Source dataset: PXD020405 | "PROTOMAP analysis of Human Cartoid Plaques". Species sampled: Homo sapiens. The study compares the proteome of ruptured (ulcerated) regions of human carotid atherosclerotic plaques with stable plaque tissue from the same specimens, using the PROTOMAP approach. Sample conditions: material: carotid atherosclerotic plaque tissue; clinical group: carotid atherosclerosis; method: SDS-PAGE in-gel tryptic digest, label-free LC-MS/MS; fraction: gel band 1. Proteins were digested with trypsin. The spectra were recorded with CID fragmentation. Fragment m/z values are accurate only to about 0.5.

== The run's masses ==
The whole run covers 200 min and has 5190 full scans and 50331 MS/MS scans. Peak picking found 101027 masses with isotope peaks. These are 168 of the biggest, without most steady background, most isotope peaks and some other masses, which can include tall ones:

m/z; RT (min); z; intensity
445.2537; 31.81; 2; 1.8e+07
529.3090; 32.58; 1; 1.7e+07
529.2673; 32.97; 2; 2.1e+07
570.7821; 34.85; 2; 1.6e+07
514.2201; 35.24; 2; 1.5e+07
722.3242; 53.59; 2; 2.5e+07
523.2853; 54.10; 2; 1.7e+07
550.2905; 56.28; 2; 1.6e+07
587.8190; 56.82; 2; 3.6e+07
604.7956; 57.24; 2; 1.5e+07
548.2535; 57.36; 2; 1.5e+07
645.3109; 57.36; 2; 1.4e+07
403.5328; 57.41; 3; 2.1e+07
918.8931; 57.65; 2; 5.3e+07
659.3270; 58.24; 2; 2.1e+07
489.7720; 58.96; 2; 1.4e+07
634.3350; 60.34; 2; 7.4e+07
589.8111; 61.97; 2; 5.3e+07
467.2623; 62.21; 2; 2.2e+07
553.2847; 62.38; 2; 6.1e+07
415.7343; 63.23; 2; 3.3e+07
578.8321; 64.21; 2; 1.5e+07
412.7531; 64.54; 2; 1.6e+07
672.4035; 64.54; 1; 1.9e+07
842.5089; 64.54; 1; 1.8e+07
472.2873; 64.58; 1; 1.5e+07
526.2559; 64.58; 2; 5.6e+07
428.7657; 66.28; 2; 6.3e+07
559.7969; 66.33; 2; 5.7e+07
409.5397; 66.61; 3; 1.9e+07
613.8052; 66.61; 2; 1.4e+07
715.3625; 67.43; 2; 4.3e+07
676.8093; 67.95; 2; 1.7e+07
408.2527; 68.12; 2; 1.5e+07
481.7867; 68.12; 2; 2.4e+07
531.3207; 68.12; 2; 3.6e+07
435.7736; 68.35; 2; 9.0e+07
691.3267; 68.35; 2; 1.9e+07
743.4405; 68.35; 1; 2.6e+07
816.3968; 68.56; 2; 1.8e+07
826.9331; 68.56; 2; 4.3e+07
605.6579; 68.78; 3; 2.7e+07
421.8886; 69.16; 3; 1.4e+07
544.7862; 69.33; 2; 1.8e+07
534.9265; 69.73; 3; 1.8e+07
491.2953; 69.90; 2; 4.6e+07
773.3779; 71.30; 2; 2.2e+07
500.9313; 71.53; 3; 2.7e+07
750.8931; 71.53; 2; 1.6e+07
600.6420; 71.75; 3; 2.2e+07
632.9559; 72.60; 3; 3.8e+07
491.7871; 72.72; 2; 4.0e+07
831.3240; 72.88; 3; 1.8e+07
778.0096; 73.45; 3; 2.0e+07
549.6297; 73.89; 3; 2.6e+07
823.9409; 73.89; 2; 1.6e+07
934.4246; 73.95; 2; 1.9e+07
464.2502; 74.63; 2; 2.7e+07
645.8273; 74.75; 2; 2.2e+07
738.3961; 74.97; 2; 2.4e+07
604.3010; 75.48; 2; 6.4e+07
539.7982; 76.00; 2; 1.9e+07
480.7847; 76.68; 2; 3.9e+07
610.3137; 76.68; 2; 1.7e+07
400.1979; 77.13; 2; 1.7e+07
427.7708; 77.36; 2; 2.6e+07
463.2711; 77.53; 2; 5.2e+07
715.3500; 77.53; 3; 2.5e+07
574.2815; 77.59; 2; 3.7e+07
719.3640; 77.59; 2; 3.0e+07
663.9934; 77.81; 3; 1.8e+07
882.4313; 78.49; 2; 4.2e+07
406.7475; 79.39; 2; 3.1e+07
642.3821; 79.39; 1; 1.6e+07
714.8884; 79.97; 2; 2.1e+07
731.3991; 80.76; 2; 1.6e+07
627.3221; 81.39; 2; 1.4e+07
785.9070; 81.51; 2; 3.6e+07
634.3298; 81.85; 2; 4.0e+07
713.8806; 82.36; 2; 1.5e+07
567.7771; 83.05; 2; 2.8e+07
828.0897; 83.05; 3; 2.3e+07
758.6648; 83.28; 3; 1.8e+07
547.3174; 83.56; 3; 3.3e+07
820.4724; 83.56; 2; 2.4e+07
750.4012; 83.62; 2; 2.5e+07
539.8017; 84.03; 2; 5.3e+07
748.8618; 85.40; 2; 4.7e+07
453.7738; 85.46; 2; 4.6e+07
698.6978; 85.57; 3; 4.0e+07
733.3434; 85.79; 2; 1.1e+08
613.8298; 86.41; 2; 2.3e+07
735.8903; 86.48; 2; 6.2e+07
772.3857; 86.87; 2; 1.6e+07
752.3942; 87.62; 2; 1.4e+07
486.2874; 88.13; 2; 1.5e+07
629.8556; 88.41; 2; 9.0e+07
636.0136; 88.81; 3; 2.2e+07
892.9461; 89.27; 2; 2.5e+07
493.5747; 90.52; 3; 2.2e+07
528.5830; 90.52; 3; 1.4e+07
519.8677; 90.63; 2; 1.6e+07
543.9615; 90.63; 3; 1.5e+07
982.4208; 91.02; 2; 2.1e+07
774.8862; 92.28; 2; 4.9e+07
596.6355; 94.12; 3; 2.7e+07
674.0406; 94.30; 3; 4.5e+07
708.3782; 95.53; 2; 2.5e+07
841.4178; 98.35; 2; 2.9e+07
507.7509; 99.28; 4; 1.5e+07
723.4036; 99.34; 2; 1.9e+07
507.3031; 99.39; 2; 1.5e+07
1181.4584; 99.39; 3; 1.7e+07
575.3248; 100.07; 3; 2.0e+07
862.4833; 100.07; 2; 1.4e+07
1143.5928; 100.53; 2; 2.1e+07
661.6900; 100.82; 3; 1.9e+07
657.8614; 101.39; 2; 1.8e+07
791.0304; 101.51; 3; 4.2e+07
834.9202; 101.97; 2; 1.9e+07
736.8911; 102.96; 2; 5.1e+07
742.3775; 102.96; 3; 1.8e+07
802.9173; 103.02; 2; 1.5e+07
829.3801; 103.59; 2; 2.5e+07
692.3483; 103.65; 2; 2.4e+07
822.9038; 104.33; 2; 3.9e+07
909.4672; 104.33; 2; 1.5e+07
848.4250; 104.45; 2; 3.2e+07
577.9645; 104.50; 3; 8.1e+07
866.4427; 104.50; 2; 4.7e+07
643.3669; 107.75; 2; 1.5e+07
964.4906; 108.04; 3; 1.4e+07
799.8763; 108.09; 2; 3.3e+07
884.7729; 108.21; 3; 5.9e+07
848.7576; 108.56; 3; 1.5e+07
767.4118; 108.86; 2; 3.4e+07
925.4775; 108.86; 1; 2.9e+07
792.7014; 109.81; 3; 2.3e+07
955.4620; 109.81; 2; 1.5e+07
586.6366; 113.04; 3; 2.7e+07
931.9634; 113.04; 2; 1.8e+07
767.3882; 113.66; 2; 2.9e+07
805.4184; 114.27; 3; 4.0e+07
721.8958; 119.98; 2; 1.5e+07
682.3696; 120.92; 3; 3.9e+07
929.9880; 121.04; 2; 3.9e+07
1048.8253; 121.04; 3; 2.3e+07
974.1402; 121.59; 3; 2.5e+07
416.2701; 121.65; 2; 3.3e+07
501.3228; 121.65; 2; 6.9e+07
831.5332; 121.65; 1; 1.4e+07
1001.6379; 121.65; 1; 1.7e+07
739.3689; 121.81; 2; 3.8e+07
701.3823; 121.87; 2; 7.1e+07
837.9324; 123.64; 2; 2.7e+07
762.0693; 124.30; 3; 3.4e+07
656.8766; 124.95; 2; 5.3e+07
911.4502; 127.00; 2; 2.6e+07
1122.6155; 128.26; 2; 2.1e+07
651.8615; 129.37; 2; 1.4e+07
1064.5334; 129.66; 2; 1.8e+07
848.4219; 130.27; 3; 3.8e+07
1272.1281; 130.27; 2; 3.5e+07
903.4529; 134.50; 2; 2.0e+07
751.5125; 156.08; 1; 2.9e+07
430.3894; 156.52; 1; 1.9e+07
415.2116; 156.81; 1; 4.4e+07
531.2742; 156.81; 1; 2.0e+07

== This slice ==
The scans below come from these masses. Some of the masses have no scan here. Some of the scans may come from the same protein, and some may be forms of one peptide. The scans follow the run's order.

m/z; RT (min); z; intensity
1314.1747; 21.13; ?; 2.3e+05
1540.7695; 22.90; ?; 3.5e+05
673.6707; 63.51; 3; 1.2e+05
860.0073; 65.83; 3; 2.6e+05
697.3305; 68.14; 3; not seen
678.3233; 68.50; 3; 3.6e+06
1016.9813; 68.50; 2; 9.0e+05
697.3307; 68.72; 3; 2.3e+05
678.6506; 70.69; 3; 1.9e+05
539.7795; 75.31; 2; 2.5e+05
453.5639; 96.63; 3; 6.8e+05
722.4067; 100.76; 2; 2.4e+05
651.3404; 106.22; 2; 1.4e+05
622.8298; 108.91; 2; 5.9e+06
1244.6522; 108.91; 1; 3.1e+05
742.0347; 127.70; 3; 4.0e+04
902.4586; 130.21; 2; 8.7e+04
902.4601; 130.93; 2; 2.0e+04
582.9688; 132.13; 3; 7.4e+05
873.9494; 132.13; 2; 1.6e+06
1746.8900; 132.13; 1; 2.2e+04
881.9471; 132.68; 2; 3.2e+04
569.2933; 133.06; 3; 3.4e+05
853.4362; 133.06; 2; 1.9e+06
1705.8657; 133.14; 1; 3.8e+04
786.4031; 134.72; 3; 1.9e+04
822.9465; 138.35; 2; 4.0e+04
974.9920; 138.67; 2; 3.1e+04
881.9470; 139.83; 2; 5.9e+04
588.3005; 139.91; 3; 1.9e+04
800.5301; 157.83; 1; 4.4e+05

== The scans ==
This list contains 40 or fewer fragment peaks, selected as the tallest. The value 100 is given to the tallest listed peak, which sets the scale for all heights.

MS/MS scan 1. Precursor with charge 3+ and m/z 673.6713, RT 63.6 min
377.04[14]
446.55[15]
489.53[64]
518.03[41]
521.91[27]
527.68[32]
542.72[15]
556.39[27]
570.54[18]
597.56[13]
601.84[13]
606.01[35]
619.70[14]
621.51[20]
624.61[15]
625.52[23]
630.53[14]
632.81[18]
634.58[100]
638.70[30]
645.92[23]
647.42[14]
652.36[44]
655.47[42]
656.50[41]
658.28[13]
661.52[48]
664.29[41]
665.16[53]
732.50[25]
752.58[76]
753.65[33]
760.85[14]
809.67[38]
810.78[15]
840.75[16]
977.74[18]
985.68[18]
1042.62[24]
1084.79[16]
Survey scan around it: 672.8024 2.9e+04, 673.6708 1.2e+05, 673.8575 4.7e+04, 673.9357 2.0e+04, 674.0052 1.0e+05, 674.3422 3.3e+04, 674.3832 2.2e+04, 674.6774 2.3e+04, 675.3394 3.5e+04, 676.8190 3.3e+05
Ion assignments:
* 556.39 = y6
* 655.47 = y7
* 752.58 = y8
* 377.04 = y8++
* 977.74 = y11
* 489.53 = y11++
* 518.03 = y12++
* 601.84 = y14++
* 630.53 = y15++
* 985.68 = b10
* 1042.62 = b11
* 521.91 = b11++
* 570.54 = b12++
* 606.01 = b13++
* 634.58 = b14++
* 760.85 = b17++
* 625.52 = b14-H2O++
* 732.50 = b16++ or a7
* 809.67 = y9 or b18++
* 753.65 = y8 isotope
Top hit: SGD[+57.0215]RGETGPAGPAGPVGPVGAR, probability 15%; alternatively SGDRGE[+57.0215]TGPAGPAGPVGPVGAR, probability 10%; alternatively [+57.0215]-SGDRGETGPAGPAGPVGPVGAR, probability 10%
Localization is not certain.

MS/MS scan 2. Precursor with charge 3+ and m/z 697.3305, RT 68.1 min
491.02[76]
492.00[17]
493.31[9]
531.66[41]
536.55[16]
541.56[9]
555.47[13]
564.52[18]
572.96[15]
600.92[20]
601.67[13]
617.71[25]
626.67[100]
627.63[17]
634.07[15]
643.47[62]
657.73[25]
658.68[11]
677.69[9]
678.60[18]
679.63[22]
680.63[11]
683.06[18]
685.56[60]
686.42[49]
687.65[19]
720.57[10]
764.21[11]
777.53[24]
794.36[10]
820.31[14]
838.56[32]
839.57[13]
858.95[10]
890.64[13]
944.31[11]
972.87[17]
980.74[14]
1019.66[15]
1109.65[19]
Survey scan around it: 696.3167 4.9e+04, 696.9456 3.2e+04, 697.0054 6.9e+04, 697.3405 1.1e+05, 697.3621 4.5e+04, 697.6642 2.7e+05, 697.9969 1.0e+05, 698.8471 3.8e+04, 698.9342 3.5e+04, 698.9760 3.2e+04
Ion assignments:
* 777.53 = y6
* 890.64 = y7
* 1019.66 = y8
* 536.55 = b10++
* 600.92 = b11++
* 657.73 = b12++
* 972.87 = b17++
Top hit: IHSGSFQSQVELSND[+57.0215]QEK, probability 20%; alternatively IHSGSFQSQVELSNDQE[+57.0215]K, probability 15%
Localization is not certain.

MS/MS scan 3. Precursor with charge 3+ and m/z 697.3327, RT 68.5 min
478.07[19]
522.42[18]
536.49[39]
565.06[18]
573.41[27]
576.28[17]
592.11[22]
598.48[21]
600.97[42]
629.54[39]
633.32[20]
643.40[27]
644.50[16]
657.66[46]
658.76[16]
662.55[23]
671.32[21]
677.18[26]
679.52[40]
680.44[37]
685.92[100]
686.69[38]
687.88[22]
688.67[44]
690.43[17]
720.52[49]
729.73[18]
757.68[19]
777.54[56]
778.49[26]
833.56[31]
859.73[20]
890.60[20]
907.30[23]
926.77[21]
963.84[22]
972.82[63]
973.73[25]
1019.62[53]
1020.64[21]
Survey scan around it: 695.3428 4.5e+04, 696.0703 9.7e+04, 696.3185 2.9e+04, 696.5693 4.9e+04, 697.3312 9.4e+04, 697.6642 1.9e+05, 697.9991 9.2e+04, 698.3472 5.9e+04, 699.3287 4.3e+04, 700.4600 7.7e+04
Ion assignments:
* 576.28 = y4
* 690.43 = y5
* 777.54 = y6
* 890.60 = y7
* 1019.62 = y8
* 629.54 = b6
* 757.68 = b7
* 536.49 = b10++
* 600.97 = b11++
* 657.66 = b12++
* 972.82 = b17++
* 478.07 = b9-H2O++
* 592.11 = b11-H2O++
* 963.84 = b17-H2O++
* 778.49 = y6 isotope
* 1020.64 = y8 isotope
Top hit: IHSGSFQSQVELSND[+57.0215]QEK, probability 20%; alternatively IHSGSFQSQVELSNDQE[+57.0215]K, probability 15%
Localization is not certain.

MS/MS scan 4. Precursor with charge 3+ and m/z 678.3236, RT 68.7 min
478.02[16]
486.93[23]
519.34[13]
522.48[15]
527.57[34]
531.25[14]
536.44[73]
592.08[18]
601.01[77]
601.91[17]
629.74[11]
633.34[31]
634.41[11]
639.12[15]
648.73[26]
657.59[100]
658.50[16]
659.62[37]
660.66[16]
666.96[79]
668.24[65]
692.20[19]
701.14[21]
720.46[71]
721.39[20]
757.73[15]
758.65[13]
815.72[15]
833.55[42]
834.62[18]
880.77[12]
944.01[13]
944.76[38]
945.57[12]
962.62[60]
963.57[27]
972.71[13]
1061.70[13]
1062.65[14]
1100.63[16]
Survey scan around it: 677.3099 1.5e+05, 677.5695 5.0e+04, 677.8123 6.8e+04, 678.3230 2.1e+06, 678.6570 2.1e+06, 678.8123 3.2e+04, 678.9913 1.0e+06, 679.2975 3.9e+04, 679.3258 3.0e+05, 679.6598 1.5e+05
Ion assignments:
* 519.34 = y4
* 633.34 = y5
* 720.46 = y6
* 833.55 = y7
* 962.62 = y8
* 1061.70 = y9
* 531.25 = y9++
* 639.12 = y11++
* 972.71 = b9
* 486.93 = b9++
* 536.44 = b10++
* 601.01 = b11++
* 657.59 = b12++
* 701.14 = b13++
* 815.72 = b15++
* 944.01 = b17++
* 478.02 = b9-H2O++
* 527.57 = b10-H2O++
* 592.08 = b11-H2O++
* 692.20 = b13-H2O++
* 634.41 = y5 isotope
* 721.39 = y6 isotope
* 834.62 = y7 isotope
* 963.57 = y8 isotope
Top hit: IHSGSFQSQVELSNDQEK, probability 99%

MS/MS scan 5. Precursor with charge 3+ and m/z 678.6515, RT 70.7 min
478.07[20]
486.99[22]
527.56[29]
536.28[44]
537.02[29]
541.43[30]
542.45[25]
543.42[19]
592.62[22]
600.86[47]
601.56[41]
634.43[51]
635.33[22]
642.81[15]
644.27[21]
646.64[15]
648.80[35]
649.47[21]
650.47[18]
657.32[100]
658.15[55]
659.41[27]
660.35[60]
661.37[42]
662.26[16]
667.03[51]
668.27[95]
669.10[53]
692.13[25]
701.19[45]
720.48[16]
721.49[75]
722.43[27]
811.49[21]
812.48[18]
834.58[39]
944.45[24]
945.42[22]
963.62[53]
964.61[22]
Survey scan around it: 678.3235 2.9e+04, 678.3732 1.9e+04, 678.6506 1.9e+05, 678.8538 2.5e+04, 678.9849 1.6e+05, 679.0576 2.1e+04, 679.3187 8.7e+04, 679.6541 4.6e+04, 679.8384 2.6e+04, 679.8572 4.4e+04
Against scan 4, this peptide measures about 0.98 Da heavier. Shared peaks include that scan's b9++, b10++, b11++, b12++, b13++ and b17++.
Ion assignments:
* 634.43 = y5
* 721.49 = y6
* 834.58 = y7
* 963.62 = y8
* 486.99 = b9++
* 536.28 = b10++
* 600.86 = b11++
* 657.32 = b12++
* 701.19 = b13++
* 944.45 = b17++
* 478.07 = b9-H2O++
* 527.56 = b10-H2O++
* 692.13 = b13-H2O++
* 635.33 = y5 isotope
* 722.43 = y6 isotope
* 964.61 = y8 isotope
Top hit: IHSGSFQSQVELSN[+0.9840]DQEK, probability 60%; alternatively IHSGSFQSQVELSNDQ[+0.9840]EK, probability 30%
Localization is not certain.

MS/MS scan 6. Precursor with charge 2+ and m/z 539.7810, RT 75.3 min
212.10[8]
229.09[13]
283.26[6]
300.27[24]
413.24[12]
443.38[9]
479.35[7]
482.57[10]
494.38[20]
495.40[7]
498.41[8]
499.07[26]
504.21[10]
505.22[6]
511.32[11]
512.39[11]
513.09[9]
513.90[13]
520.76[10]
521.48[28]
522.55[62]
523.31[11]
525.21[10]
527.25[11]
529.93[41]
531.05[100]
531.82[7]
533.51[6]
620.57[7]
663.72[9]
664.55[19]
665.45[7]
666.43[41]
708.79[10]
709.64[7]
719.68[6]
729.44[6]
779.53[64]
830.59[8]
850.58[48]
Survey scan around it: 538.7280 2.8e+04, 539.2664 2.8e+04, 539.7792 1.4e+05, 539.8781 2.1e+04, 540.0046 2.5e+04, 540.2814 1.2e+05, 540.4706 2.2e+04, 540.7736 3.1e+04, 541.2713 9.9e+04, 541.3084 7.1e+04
Ion assignments:
* 494.38 = y4
* 666.43 = y5
* 779.53 = y6
* 850.58 = y7
* 229.09 = b2
* 300.27 = b3
* 413.24 = b4
* 212.10 = b2-NH3
* 283.26 = b3-NH3
* 531.05 = parent-H2O++
* 495.40 = y4 isotope
Top hit: NNALD[+57.0215]FVTK, probability 90%

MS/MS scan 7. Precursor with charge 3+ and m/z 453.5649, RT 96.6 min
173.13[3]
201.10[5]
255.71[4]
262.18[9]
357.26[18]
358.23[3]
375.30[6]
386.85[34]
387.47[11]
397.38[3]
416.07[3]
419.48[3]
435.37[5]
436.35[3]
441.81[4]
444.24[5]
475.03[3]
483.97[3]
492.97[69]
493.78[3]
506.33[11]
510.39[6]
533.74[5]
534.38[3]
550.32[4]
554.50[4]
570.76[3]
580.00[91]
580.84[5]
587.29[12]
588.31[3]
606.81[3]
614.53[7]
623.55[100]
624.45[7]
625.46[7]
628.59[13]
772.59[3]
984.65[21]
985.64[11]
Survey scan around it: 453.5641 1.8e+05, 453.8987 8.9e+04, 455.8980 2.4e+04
Ion assignments:
* 587.29 = y12++
* 386.85 = b8++
* 416.07 = b9++
* 444.24 = b10++
* 550.32 = b12++
* 435.37 = b10-H2O++
* 357.26 = b4-H2O or y3-H2O
* 492.97 = y10++ or b11++
* 984.65 = y10 or b11
Top hit: EGTSLGEVGGPDLK, probability 90%

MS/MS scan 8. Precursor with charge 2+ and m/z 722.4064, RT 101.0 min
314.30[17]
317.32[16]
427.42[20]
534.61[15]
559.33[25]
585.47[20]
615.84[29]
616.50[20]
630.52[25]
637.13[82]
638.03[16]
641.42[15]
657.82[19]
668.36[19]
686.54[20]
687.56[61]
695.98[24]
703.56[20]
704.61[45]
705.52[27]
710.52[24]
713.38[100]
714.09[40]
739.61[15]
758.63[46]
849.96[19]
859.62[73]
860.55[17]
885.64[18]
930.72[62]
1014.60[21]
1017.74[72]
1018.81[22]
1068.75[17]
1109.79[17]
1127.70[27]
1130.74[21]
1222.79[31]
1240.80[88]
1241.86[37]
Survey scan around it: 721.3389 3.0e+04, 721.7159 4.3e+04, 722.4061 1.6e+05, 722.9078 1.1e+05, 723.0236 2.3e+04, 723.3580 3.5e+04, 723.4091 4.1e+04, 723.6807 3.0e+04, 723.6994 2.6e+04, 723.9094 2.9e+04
Ion assignments: none
Top hit: unidentified

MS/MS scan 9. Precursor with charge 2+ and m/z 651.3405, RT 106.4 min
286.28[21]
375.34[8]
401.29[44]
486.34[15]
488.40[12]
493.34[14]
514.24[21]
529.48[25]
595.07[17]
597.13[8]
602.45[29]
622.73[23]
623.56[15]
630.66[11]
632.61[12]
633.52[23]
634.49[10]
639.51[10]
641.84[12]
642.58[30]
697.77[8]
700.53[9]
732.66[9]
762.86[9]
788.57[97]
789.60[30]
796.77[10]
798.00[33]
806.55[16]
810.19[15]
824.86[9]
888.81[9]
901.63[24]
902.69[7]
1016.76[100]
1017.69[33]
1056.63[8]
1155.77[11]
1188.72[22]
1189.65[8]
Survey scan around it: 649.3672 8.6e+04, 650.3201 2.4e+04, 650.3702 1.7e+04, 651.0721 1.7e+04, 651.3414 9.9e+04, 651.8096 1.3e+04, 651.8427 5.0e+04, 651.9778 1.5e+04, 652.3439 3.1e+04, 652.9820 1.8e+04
Ion assignments:
* 375.34 = y3
* 488.40 = y4
* 602.45 = y5
* 788.57 = y6
* 901.63 = y7
* 1016.76 = y8
* 1188.72 = y9
* 595.07 = y9++
* 286.28 = b2
* 401.29 = b3
* 514.24 = b4
* 700.53 = b5
* 1056.63 = b8
* 1155.77 = b9
* 486.34 = a4
* 642.58 = parent-H2O++
* 789.60 = y6 isotope
* 902.69 = y7 isotope
* 1017.69 = y8 isotope
* 1189.65 = y9 isotope
Top hit: ID[+57.0215]DIWNLEVK, probability 70%; alternatively [+57.0215]-IDDIWNLEVK, probability 15%
Localization is not certain.

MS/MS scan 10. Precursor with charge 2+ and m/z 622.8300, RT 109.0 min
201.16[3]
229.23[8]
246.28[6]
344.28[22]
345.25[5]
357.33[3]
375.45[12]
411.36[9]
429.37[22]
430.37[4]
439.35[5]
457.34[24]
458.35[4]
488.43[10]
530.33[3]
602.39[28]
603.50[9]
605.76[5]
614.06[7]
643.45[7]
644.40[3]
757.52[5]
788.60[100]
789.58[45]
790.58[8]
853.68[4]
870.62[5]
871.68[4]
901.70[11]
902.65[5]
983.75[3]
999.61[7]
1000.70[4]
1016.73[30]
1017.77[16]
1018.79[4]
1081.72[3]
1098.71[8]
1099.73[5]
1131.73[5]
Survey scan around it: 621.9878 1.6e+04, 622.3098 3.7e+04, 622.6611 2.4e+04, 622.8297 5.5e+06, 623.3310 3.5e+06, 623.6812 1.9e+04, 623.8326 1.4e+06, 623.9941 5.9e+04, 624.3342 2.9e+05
Ion assignments:
* 246.28 = y2
* 375.45 = y3
* 488.43 = y4
* 602.39 = y5
* 788.60 = y6
* 901.70 = y7
* 1016.73 = y8
* 1131.73 = y9
* 229.23 = b2
* 344.28 = b3
* 457.34 = b4
* 643.45 = b5
* 757.52 = b6
* 870.62 = b7
* 999.61 = b8
* 1098.71 = b9
* 357.33 = y3-H2O
* 439.35 = b4-H2O
* 853.68 = b7-NH3
* 1081.72 = b9-NH3
* 201.16 = a2
* 429.37 = a4
* 614.06 = parent-H2O++
* 458.35 = b4 isotope
* 603.50 = y5 isotope
* 644.40 = b5 isotope
* 789.58 = y6 isotope
* 871.68 = b7 isotope
* 902.65 = y7 isotope
* 1000.70 = b8 isotope
* 1017.77 = y8 isotope
* 1099.73 = b9 isotope
Top hit: IDDIWNLEVK, probability 99%

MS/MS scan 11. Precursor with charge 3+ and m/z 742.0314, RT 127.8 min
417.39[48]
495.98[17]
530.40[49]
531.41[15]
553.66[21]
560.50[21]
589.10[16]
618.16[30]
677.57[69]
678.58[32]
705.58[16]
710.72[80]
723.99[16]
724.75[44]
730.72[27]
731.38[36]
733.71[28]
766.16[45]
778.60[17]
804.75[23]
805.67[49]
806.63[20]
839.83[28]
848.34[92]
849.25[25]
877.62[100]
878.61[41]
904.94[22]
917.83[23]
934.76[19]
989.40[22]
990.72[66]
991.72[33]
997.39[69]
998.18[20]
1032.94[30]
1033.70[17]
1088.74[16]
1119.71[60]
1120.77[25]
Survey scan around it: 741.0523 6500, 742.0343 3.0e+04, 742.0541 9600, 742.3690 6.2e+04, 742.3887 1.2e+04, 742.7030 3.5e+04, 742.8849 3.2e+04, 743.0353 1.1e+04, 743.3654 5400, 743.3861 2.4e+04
Ion assignments: none
Top hit: no reliable match

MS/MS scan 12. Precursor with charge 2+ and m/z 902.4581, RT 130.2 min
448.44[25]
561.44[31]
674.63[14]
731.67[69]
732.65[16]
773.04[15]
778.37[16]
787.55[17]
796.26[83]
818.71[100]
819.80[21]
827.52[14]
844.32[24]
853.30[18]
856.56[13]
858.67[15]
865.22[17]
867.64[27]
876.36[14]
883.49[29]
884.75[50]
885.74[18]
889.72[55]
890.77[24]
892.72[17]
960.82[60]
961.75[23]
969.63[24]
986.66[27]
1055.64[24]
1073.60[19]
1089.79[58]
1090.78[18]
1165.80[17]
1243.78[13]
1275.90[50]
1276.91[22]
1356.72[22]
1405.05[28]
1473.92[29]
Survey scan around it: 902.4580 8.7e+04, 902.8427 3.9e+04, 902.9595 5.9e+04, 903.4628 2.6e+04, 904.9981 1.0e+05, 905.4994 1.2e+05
Ion assignments:
* 448.44 = y4
* 561.44 = y5
* 674.63 = y6
* 731.67 = y7
* 818.71 = y8
* 889.72 = y9
* 960.82 = y10
* 1089.79 = y11
* 1275.90 = y12
* 1405.05 = y13
* 796.26 = y14++
* 853.30 = y15++
* 986.66 = b8
* 1073.60 = b9
* 1243.78 = b11
* 1356.72 = b12
* 827.52 = b6-NH3
* 969.63 = b8-NH3
* 1055.64 = b9-H2O
* 844.32 = b6 or y15-H2O++
* 732.65 = y7 isotope
* 819.80 = y8 isotope
* 890.77 = y9 isotope
* 961.75 = y10 isotope
* 1090.78 = y11 isotope
* 1276.91 = y12 isotope
Top hit: VNWEE[+57.0215]EAASGLLTSLK, probability 80%; alternatively VNWE[+57.0215]EEAASGLLTSLK, probability 5%
Localization is not certain.

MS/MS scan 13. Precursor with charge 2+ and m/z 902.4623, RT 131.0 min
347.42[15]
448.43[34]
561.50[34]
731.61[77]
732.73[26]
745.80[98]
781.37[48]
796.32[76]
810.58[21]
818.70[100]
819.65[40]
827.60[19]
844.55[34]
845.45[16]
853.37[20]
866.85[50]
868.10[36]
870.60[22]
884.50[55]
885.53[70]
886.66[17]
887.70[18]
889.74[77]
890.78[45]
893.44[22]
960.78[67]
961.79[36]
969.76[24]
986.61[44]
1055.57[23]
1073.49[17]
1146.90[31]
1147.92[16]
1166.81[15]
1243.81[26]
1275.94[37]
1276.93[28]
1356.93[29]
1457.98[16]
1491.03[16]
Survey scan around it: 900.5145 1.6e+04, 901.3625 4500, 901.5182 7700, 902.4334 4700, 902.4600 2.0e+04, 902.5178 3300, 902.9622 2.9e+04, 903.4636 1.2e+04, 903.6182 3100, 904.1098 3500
Ion assignments:
* 347.42 = y3
* 448.43 = y4
* 561.50 = y5
* 731.61 = y7
* 818.70 = y8
* 889.74 = y9
* 960.78 = y10
* 1146.90 = y11
* 1275.94 = y12
* 796.32 = y14++
* 853.37 = y15++
* 844.55 = b6
* 986.61 = b8
* 1243.81 = b11
* 1356.93 = b12
* 1457.98 = b13
* 827.60 = b6-NH3
* 1055.57 = b9-H2O
* 887.70 = a7
* 893.44 = parent-H2O++
* 732.73 = y7 isotope
* 819.65 = y8 isotope
* 845.45 = b6 isotope
* 890.78 = y9 isotope
* 961.79 = y10 isotope
* 1147.92 = y11 isotope
* 1276.93 = y12 isotope
Top hit: VNWEEE[+57.0215]AASGLLTSLK, probability 75%; alternatively VNWEE[+57.0215]EAASGLLTSLK, probability 15%
Localization is not certain.

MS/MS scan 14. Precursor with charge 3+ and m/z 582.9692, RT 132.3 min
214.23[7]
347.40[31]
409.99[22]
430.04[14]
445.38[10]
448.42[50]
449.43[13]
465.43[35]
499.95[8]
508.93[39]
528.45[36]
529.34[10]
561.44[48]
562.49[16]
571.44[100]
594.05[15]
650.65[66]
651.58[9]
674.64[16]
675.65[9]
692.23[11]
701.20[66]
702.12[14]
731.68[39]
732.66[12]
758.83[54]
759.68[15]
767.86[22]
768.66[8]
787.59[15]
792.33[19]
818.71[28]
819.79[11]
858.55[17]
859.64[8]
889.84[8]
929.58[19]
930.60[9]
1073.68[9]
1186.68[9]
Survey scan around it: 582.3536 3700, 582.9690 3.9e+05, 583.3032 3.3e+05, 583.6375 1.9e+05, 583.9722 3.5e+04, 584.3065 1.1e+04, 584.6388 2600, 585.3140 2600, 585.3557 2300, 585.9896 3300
Ion assignments:
* 347.40 = y3
* 448.42 = y4
* 561.44 = y5
* 674.64 = y6
* 731.68 = y7
* 818.71 = y8
* 409.99 = y8++
* 889.84 = y9
* 445.38 = y9++
* 767.86 = y14++
* 214.23 = b2
* 787.59 = b6
* 858.55 = b7
* 430.04 = b7++
* 929.58 = b8
* 465.43 = b8++
* 508.93 = b9++
* 1073.68 = b10
* 1186.68 = b11
* 594.05 = b11++
* 650.65 = b12++
* 701.20 = b13++
* 499.95 = b9-H2O++
* 528.45 = b10-H2O++
* 692.23 = b13-H2O++
* 792.33 = b15-H2O++
* 449.43 = y4 isotope
* 562.49 = y5 isotope
* 675.65 = y6 isotope
* 732.66 = y7 isotope
* 819.79 = y8 isotope
* 859.64 = b7 isotope
* 930.60 = b8 isotope
Top hit: VNWEEEAASGLLTSLK, probability 99%

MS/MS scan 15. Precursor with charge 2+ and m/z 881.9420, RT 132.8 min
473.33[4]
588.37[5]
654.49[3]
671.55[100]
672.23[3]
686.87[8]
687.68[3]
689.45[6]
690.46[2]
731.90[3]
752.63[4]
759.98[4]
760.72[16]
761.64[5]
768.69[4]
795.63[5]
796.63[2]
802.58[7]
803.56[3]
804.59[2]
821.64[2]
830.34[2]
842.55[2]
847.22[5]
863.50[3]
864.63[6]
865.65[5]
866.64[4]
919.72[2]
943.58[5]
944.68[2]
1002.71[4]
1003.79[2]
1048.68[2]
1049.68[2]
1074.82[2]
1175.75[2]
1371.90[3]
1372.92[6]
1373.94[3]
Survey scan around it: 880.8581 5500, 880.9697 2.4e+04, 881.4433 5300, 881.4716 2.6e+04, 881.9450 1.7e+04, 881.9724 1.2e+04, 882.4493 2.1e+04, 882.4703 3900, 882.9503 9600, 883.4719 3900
Ion assignments:
* 473.33 = y4
* 588.37 = y5
* 689.45 = y6
* 802.58 = y7
* 1002.71 = y9
* 768.69 = y13++
* 1074.82 = b9
* 1175.75 = b10
* 671.55 = y6-H2O
* 943.58 = b8-H2O
* 690.46 = y6 isotope
* 803.56 = y7 isotope
* 1003.79 = y9 isotope
Top hit: NIQEYLSILTDPD[+57.0215]GK, probability 35%

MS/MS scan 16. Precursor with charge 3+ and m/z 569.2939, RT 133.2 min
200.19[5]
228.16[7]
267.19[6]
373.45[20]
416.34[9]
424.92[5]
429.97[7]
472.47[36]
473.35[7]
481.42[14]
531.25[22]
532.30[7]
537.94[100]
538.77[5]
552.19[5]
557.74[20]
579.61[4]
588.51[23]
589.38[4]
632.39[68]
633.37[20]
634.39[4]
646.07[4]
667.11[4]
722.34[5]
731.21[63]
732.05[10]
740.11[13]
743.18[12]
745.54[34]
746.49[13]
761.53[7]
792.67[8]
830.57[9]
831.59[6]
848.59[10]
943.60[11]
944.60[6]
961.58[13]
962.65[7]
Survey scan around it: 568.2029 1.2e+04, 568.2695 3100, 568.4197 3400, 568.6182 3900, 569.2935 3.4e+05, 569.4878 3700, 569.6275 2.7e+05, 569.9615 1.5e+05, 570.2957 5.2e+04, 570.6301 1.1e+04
Ion assignments:
* 416.34 = y4
* 531.25 = y5
* 632.39 = y6
* 745.54 = y7
* 373.45 = y7++
* 429.97 = y8++
* 740.11 = y13++
* 228.16 = b2
* 761.53 = b6
* 848.59 = b7
* 424.92 = b7++
* 961.58 = b8
* 481.42 = b8++
* 537.94 = b9++
* 588.51 = b10++
* 646.07 = b11++
* 667.11 = y12-H2O++
* 731.21 = y13-H2O++
* 830.57 = b7-H2O
* 943.60 = b8-H2O
* 472.47 = b8-H2O++
* 579.61 = b10-H2O++
* 743.18 = b13-H2O++
* 200.19 = a2
* 532.30 = y5 isotope
* 633.37 = y6 isotope
* 746.49 = y7 isotope
* 831.59 = b7-H2O isotope
* 962.65 = b8 isotope
Top hit: NIQEYLSILTDPDGK, probability 99%

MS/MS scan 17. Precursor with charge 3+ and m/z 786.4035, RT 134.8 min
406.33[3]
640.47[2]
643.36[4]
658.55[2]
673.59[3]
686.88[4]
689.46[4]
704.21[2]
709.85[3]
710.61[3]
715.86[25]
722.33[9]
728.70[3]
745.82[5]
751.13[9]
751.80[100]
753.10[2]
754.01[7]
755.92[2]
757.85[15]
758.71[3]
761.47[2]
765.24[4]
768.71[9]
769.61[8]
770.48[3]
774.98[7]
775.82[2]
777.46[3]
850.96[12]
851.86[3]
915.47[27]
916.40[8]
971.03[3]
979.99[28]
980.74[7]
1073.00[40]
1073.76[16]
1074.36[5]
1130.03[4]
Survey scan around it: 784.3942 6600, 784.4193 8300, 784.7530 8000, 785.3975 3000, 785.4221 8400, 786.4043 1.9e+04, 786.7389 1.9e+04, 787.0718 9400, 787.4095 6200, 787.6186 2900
Ion assignments:
* 722.33 = y14++
* 757.85 = y15++
* 850.96 = y16++
* 979.99 = y18++
* 1073.00 = y19++
* 915.47 = y17++ or b7
Top hit: VNWEEE[+57.0215]AASGLLTSLKDNVPK, probability 20%; alternatively VNWEEEAASGLLTSLKD[+57.0215]NVPK, probability 5%
Localization is not certain.

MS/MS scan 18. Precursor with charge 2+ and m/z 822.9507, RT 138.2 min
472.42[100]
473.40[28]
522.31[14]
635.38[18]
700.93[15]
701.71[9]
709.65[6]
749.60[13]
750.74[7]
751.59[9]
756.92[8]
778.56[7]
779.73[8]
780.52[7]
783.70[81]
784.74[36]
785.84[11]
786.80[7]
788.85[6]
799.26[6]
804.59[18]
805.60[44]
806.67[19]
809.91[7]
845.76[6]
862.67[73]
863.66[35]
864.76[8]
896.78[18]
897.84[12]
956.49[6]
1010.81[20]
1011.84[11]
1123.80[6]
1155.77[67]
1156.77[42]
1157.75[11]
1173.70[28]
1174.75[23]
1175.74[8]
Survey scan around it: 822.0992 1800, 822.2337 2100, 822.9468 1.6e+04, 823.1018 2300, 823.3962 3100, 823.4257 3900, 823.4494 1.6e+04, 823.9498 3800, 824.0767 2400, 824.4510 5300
Ion assignments:
* 472.42 = y4
* 783.70 = y7
* 896.78 = y8
* 1010.81 = y9
* 1123.80 = y10
* 522.31 = b5
* 635.38 = b6
* 749.60 = b7
* 862.67 = b8
* 1173.70 = b11
* 845.76 = b8-NH3
* 1155.77 = b11-H2O
* 473.40 = y4 isotope
* 750.74 = b7 isotope
* 784.74 = y7 isotope
* 863.66 = b8 isotope
* 897.84 = y8 isotope
* 1011.84 = y9 isotope
* 1156.77 = b11-H2O isotope
* 1174.75 = b11 isotope
Top hit: [+27.9949]-TSSFALNLPTLPEVK, probability 40%

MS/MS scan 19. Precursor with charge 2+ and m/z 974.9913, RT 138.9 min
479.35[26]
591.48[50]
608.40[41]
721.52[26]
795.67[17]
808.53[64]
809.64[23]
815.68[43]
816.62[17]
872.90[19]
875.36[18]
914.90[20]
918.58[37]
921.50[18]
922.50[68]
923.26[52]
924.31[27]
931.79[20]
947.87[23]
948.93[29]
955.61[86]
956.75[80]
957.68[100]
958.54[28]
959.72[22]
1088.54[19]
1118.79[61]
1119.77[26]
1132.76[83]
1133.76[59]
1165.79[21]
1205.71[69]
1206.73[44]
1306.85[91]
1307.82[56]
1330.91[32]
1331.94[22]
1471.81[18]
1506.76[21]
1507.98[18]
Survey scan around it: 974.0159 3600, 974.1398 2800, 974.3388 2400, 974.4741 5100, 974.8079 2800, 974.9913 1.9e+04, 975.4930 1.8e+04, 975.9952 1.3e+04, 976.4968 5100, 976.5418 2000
Ion assignments:
* 608.40 = y5
* 721.52 = y6
* 808.53 = y7
* 955.61 = y8
* 1118.79 = y9
* 1205.71 = y10
* 1306.85 = y11
* 1506.76 = y13
* 875.36 = y15++
* 918.58 = y16++
* 809.64 = y7 isotope
* 1119.77 = y9 isotope
* 1206.73 = y10 isotope
* 1307.82 = y11 isotope
Top hit: LSLESLTSYFSIE[+57.0215]SSTK, probability 55%

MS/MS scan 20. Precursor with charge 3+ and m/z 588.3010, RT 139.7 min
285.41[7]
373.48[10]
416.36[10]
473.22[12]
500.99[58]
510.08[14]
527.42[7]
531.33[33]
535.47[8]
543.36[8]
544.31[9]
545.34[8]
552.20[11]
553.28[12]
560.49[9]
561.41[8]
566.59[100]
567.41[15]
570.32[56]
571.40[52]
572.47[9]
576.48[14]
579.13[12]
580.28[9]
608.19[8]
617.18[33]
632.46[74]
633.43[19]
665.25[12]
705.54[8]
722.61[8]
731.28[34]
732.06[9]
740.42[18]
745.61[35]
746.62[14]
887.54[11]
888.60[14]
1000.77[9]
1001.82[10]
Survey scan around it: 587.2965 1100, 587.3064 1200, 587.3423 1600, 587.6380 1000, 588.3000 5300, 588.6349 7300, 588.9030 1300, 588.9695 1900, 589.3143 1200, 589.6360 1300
Ion assignments:
* 416.36 = y4
* 531.33 = y5
* 632.46 = y6
* 745.61 = y7
* 373.48 = y7++
* 473.22 = y9++
* 705.54 = b5
* 510.08 = b8++
* 566.59 = b9++
* 617.18 = b10++
* 887.54 = b7-H2O
* 500.99 = b8-H2O++
* 608.19 = b10-H2O++
* 633.43 = y6 isotope
* 746.62 = y7 isotope
Top hit: NIQE[+57.0215]YLSILTDPDGK, probability 45%; alternatively [+57.0215]-NIQEYLSILTDPDGK, probability 20%
Localization is not certain.

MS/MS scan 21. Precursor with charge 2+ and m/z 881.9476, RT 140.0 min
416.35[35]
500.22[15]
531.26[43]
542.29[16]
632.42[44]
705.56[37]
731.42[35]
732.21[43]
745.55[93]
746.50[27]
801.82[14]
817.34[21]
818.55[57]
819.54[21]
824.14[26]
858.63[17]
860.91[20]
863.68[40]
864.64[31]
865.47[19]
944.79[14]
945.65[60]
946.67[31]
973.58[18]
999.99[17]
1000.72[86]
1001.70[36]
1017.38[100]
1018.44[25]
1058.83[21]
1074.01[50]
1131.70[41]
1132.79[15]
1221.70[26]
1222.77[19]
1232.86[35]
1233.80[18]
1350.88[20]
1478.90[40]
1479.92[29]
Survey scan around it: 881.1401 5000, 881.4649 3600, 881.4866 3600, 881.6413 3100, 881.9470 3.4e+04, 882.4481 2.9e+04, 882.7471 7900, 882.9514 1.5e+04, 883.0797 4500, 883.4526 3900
Against scan 16, this peptide measures about 57.02 Da heavier. Shared peaks include that scan's y4, y5, y6 and y7. Moved by the same mass: that scan's b6 to 818.55.
Ion assignments:
* 416.35 = y4
* 531.26 = y5
* 632.42 = y6
* 745.55 = y7
* 858.63 = y8
* 945.65 = y9
* 1058.83 = y10
* 1221.70 = y11
* 1350.88 = y12
* 1478.90 = y13
* 542.29 = b4
* 705.56 = b5
* 818.55 = b6
* 1131.70 = b9
* 1232.86 = b10
* 746.50 = y7 isotope
* 819.54 = b6 isotope
* 946.67 = y9 isotope
* 1132.79 = b9 isotope
* 1222.77 = y11 isotope
* 1233.80 = b10 isotope
* 1479.92 = y13 isotope
Top hit: [+57.0215]-NIQEYLSILTDPDGK, probability 60%; alternatively NIQE[+57.0215]YLSILTDPDGK, probability 10%
Localization is not certain.

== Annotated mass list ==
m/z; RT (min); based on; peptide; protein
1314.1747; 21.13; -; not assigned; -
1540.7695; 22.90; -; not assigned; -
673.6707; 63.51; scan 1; SGD[+57.0215]RGETGPAGPAGPVGPVGAR (only a guess); COL1A1, if the peptide is right
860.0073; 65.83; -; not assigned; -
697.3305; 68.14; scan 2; IHSGSFQSQVELSND[+57.0215]QEK (only a guess); APOB, if the peptide is right
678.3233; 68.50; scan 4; IHSGSFQSQVELSNDQEK; APOB
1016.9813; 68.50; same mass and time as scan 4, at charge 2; IHSGSFQSQVELSNDQEK; APOB
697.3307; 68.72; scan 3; IHSGSFQSQVELSND[+57.0215]QEK (only a guess); APOB, if the peptide is right
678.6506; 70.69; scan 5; IHSGSFQSQVELSN[+0.9840]DQEK (site uncertain); APOB
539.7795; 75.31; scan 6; NNALD[+57.0215]FVTK; APOB
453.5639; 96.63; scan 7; EGTSLGEVGGPDLK; NID2
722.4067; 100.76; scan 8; not assigned; -
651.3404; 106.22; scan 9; ID[+57.0215]DIWNLEVK (site uncertain); APOB
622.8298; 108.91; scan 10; IDDIWNLEVK; APOB
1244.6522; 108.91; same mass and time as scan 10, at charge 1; IDDIWNLEVK; APOB
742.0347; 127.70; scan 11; not assigned; -
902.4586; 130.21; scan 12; VNWEE[+57.0215]EAASGLLTSLK (site uncertain); APOB
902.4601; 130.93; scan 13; VNWEEE[+57.0215]AASGLLTSLK (site uncertain); APOB
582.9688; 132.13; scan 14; VNWEEEAASGLLTSLK; APOB
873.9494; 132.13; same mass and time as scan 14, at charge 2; VNWEEEAASGLLTSLK; APOB
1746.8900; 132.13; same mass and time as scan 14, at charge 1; VNWEEEAASGLLTSLK; APOB
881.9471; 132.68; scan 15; NIQEYLSILTDPD[+57.0215]GK (only a guess); APOB, if the peptide is right
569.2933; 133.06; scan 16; NIQEYLSILTDPDGK; APOB
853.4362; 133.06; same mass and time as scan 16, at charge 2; NIQEYLSILTDPDGK; APOB
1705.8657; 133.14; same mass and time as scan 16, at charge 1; NIQEYLSILTDPDGK; APOB
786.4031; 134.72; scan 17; VNWEEE[+57.0215]AASGLLTSLKDNVPK (only a guess); APOB, if the peptide is right
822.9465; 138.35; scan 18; [+27.9949]-TSSFALNLPTLPEVK (only a guess); APOB, if the peptide is right
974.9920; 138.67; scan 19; LSLESLTSYFSIE[+57.0215]SSTK (uncertain); APOB, if the peptide is right
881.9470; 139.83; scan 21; [+57.0215]-NIQEYLSILTDPDGK (uncertain); APOB, if the peptide is right
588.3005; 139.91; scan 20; NIQE[+57.0215]YLSILTDPDGK (only a guess); APOB, if the peptide is right
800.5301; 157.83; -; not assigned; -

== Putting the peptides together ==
- Scans 4, 5, 6, 9, 10, 12, 13, 14 and 16: 5 peptides of Apolipoprotein B-100 (APOB, P04114). These scans cover residues 3213-3221, 3538-3547, 3639-3656, 4056-4071 and 4447-4461 of its 4563 residues. Scans 2, 3, 15, 17, 18, 19, 20 and 21 may belong here too.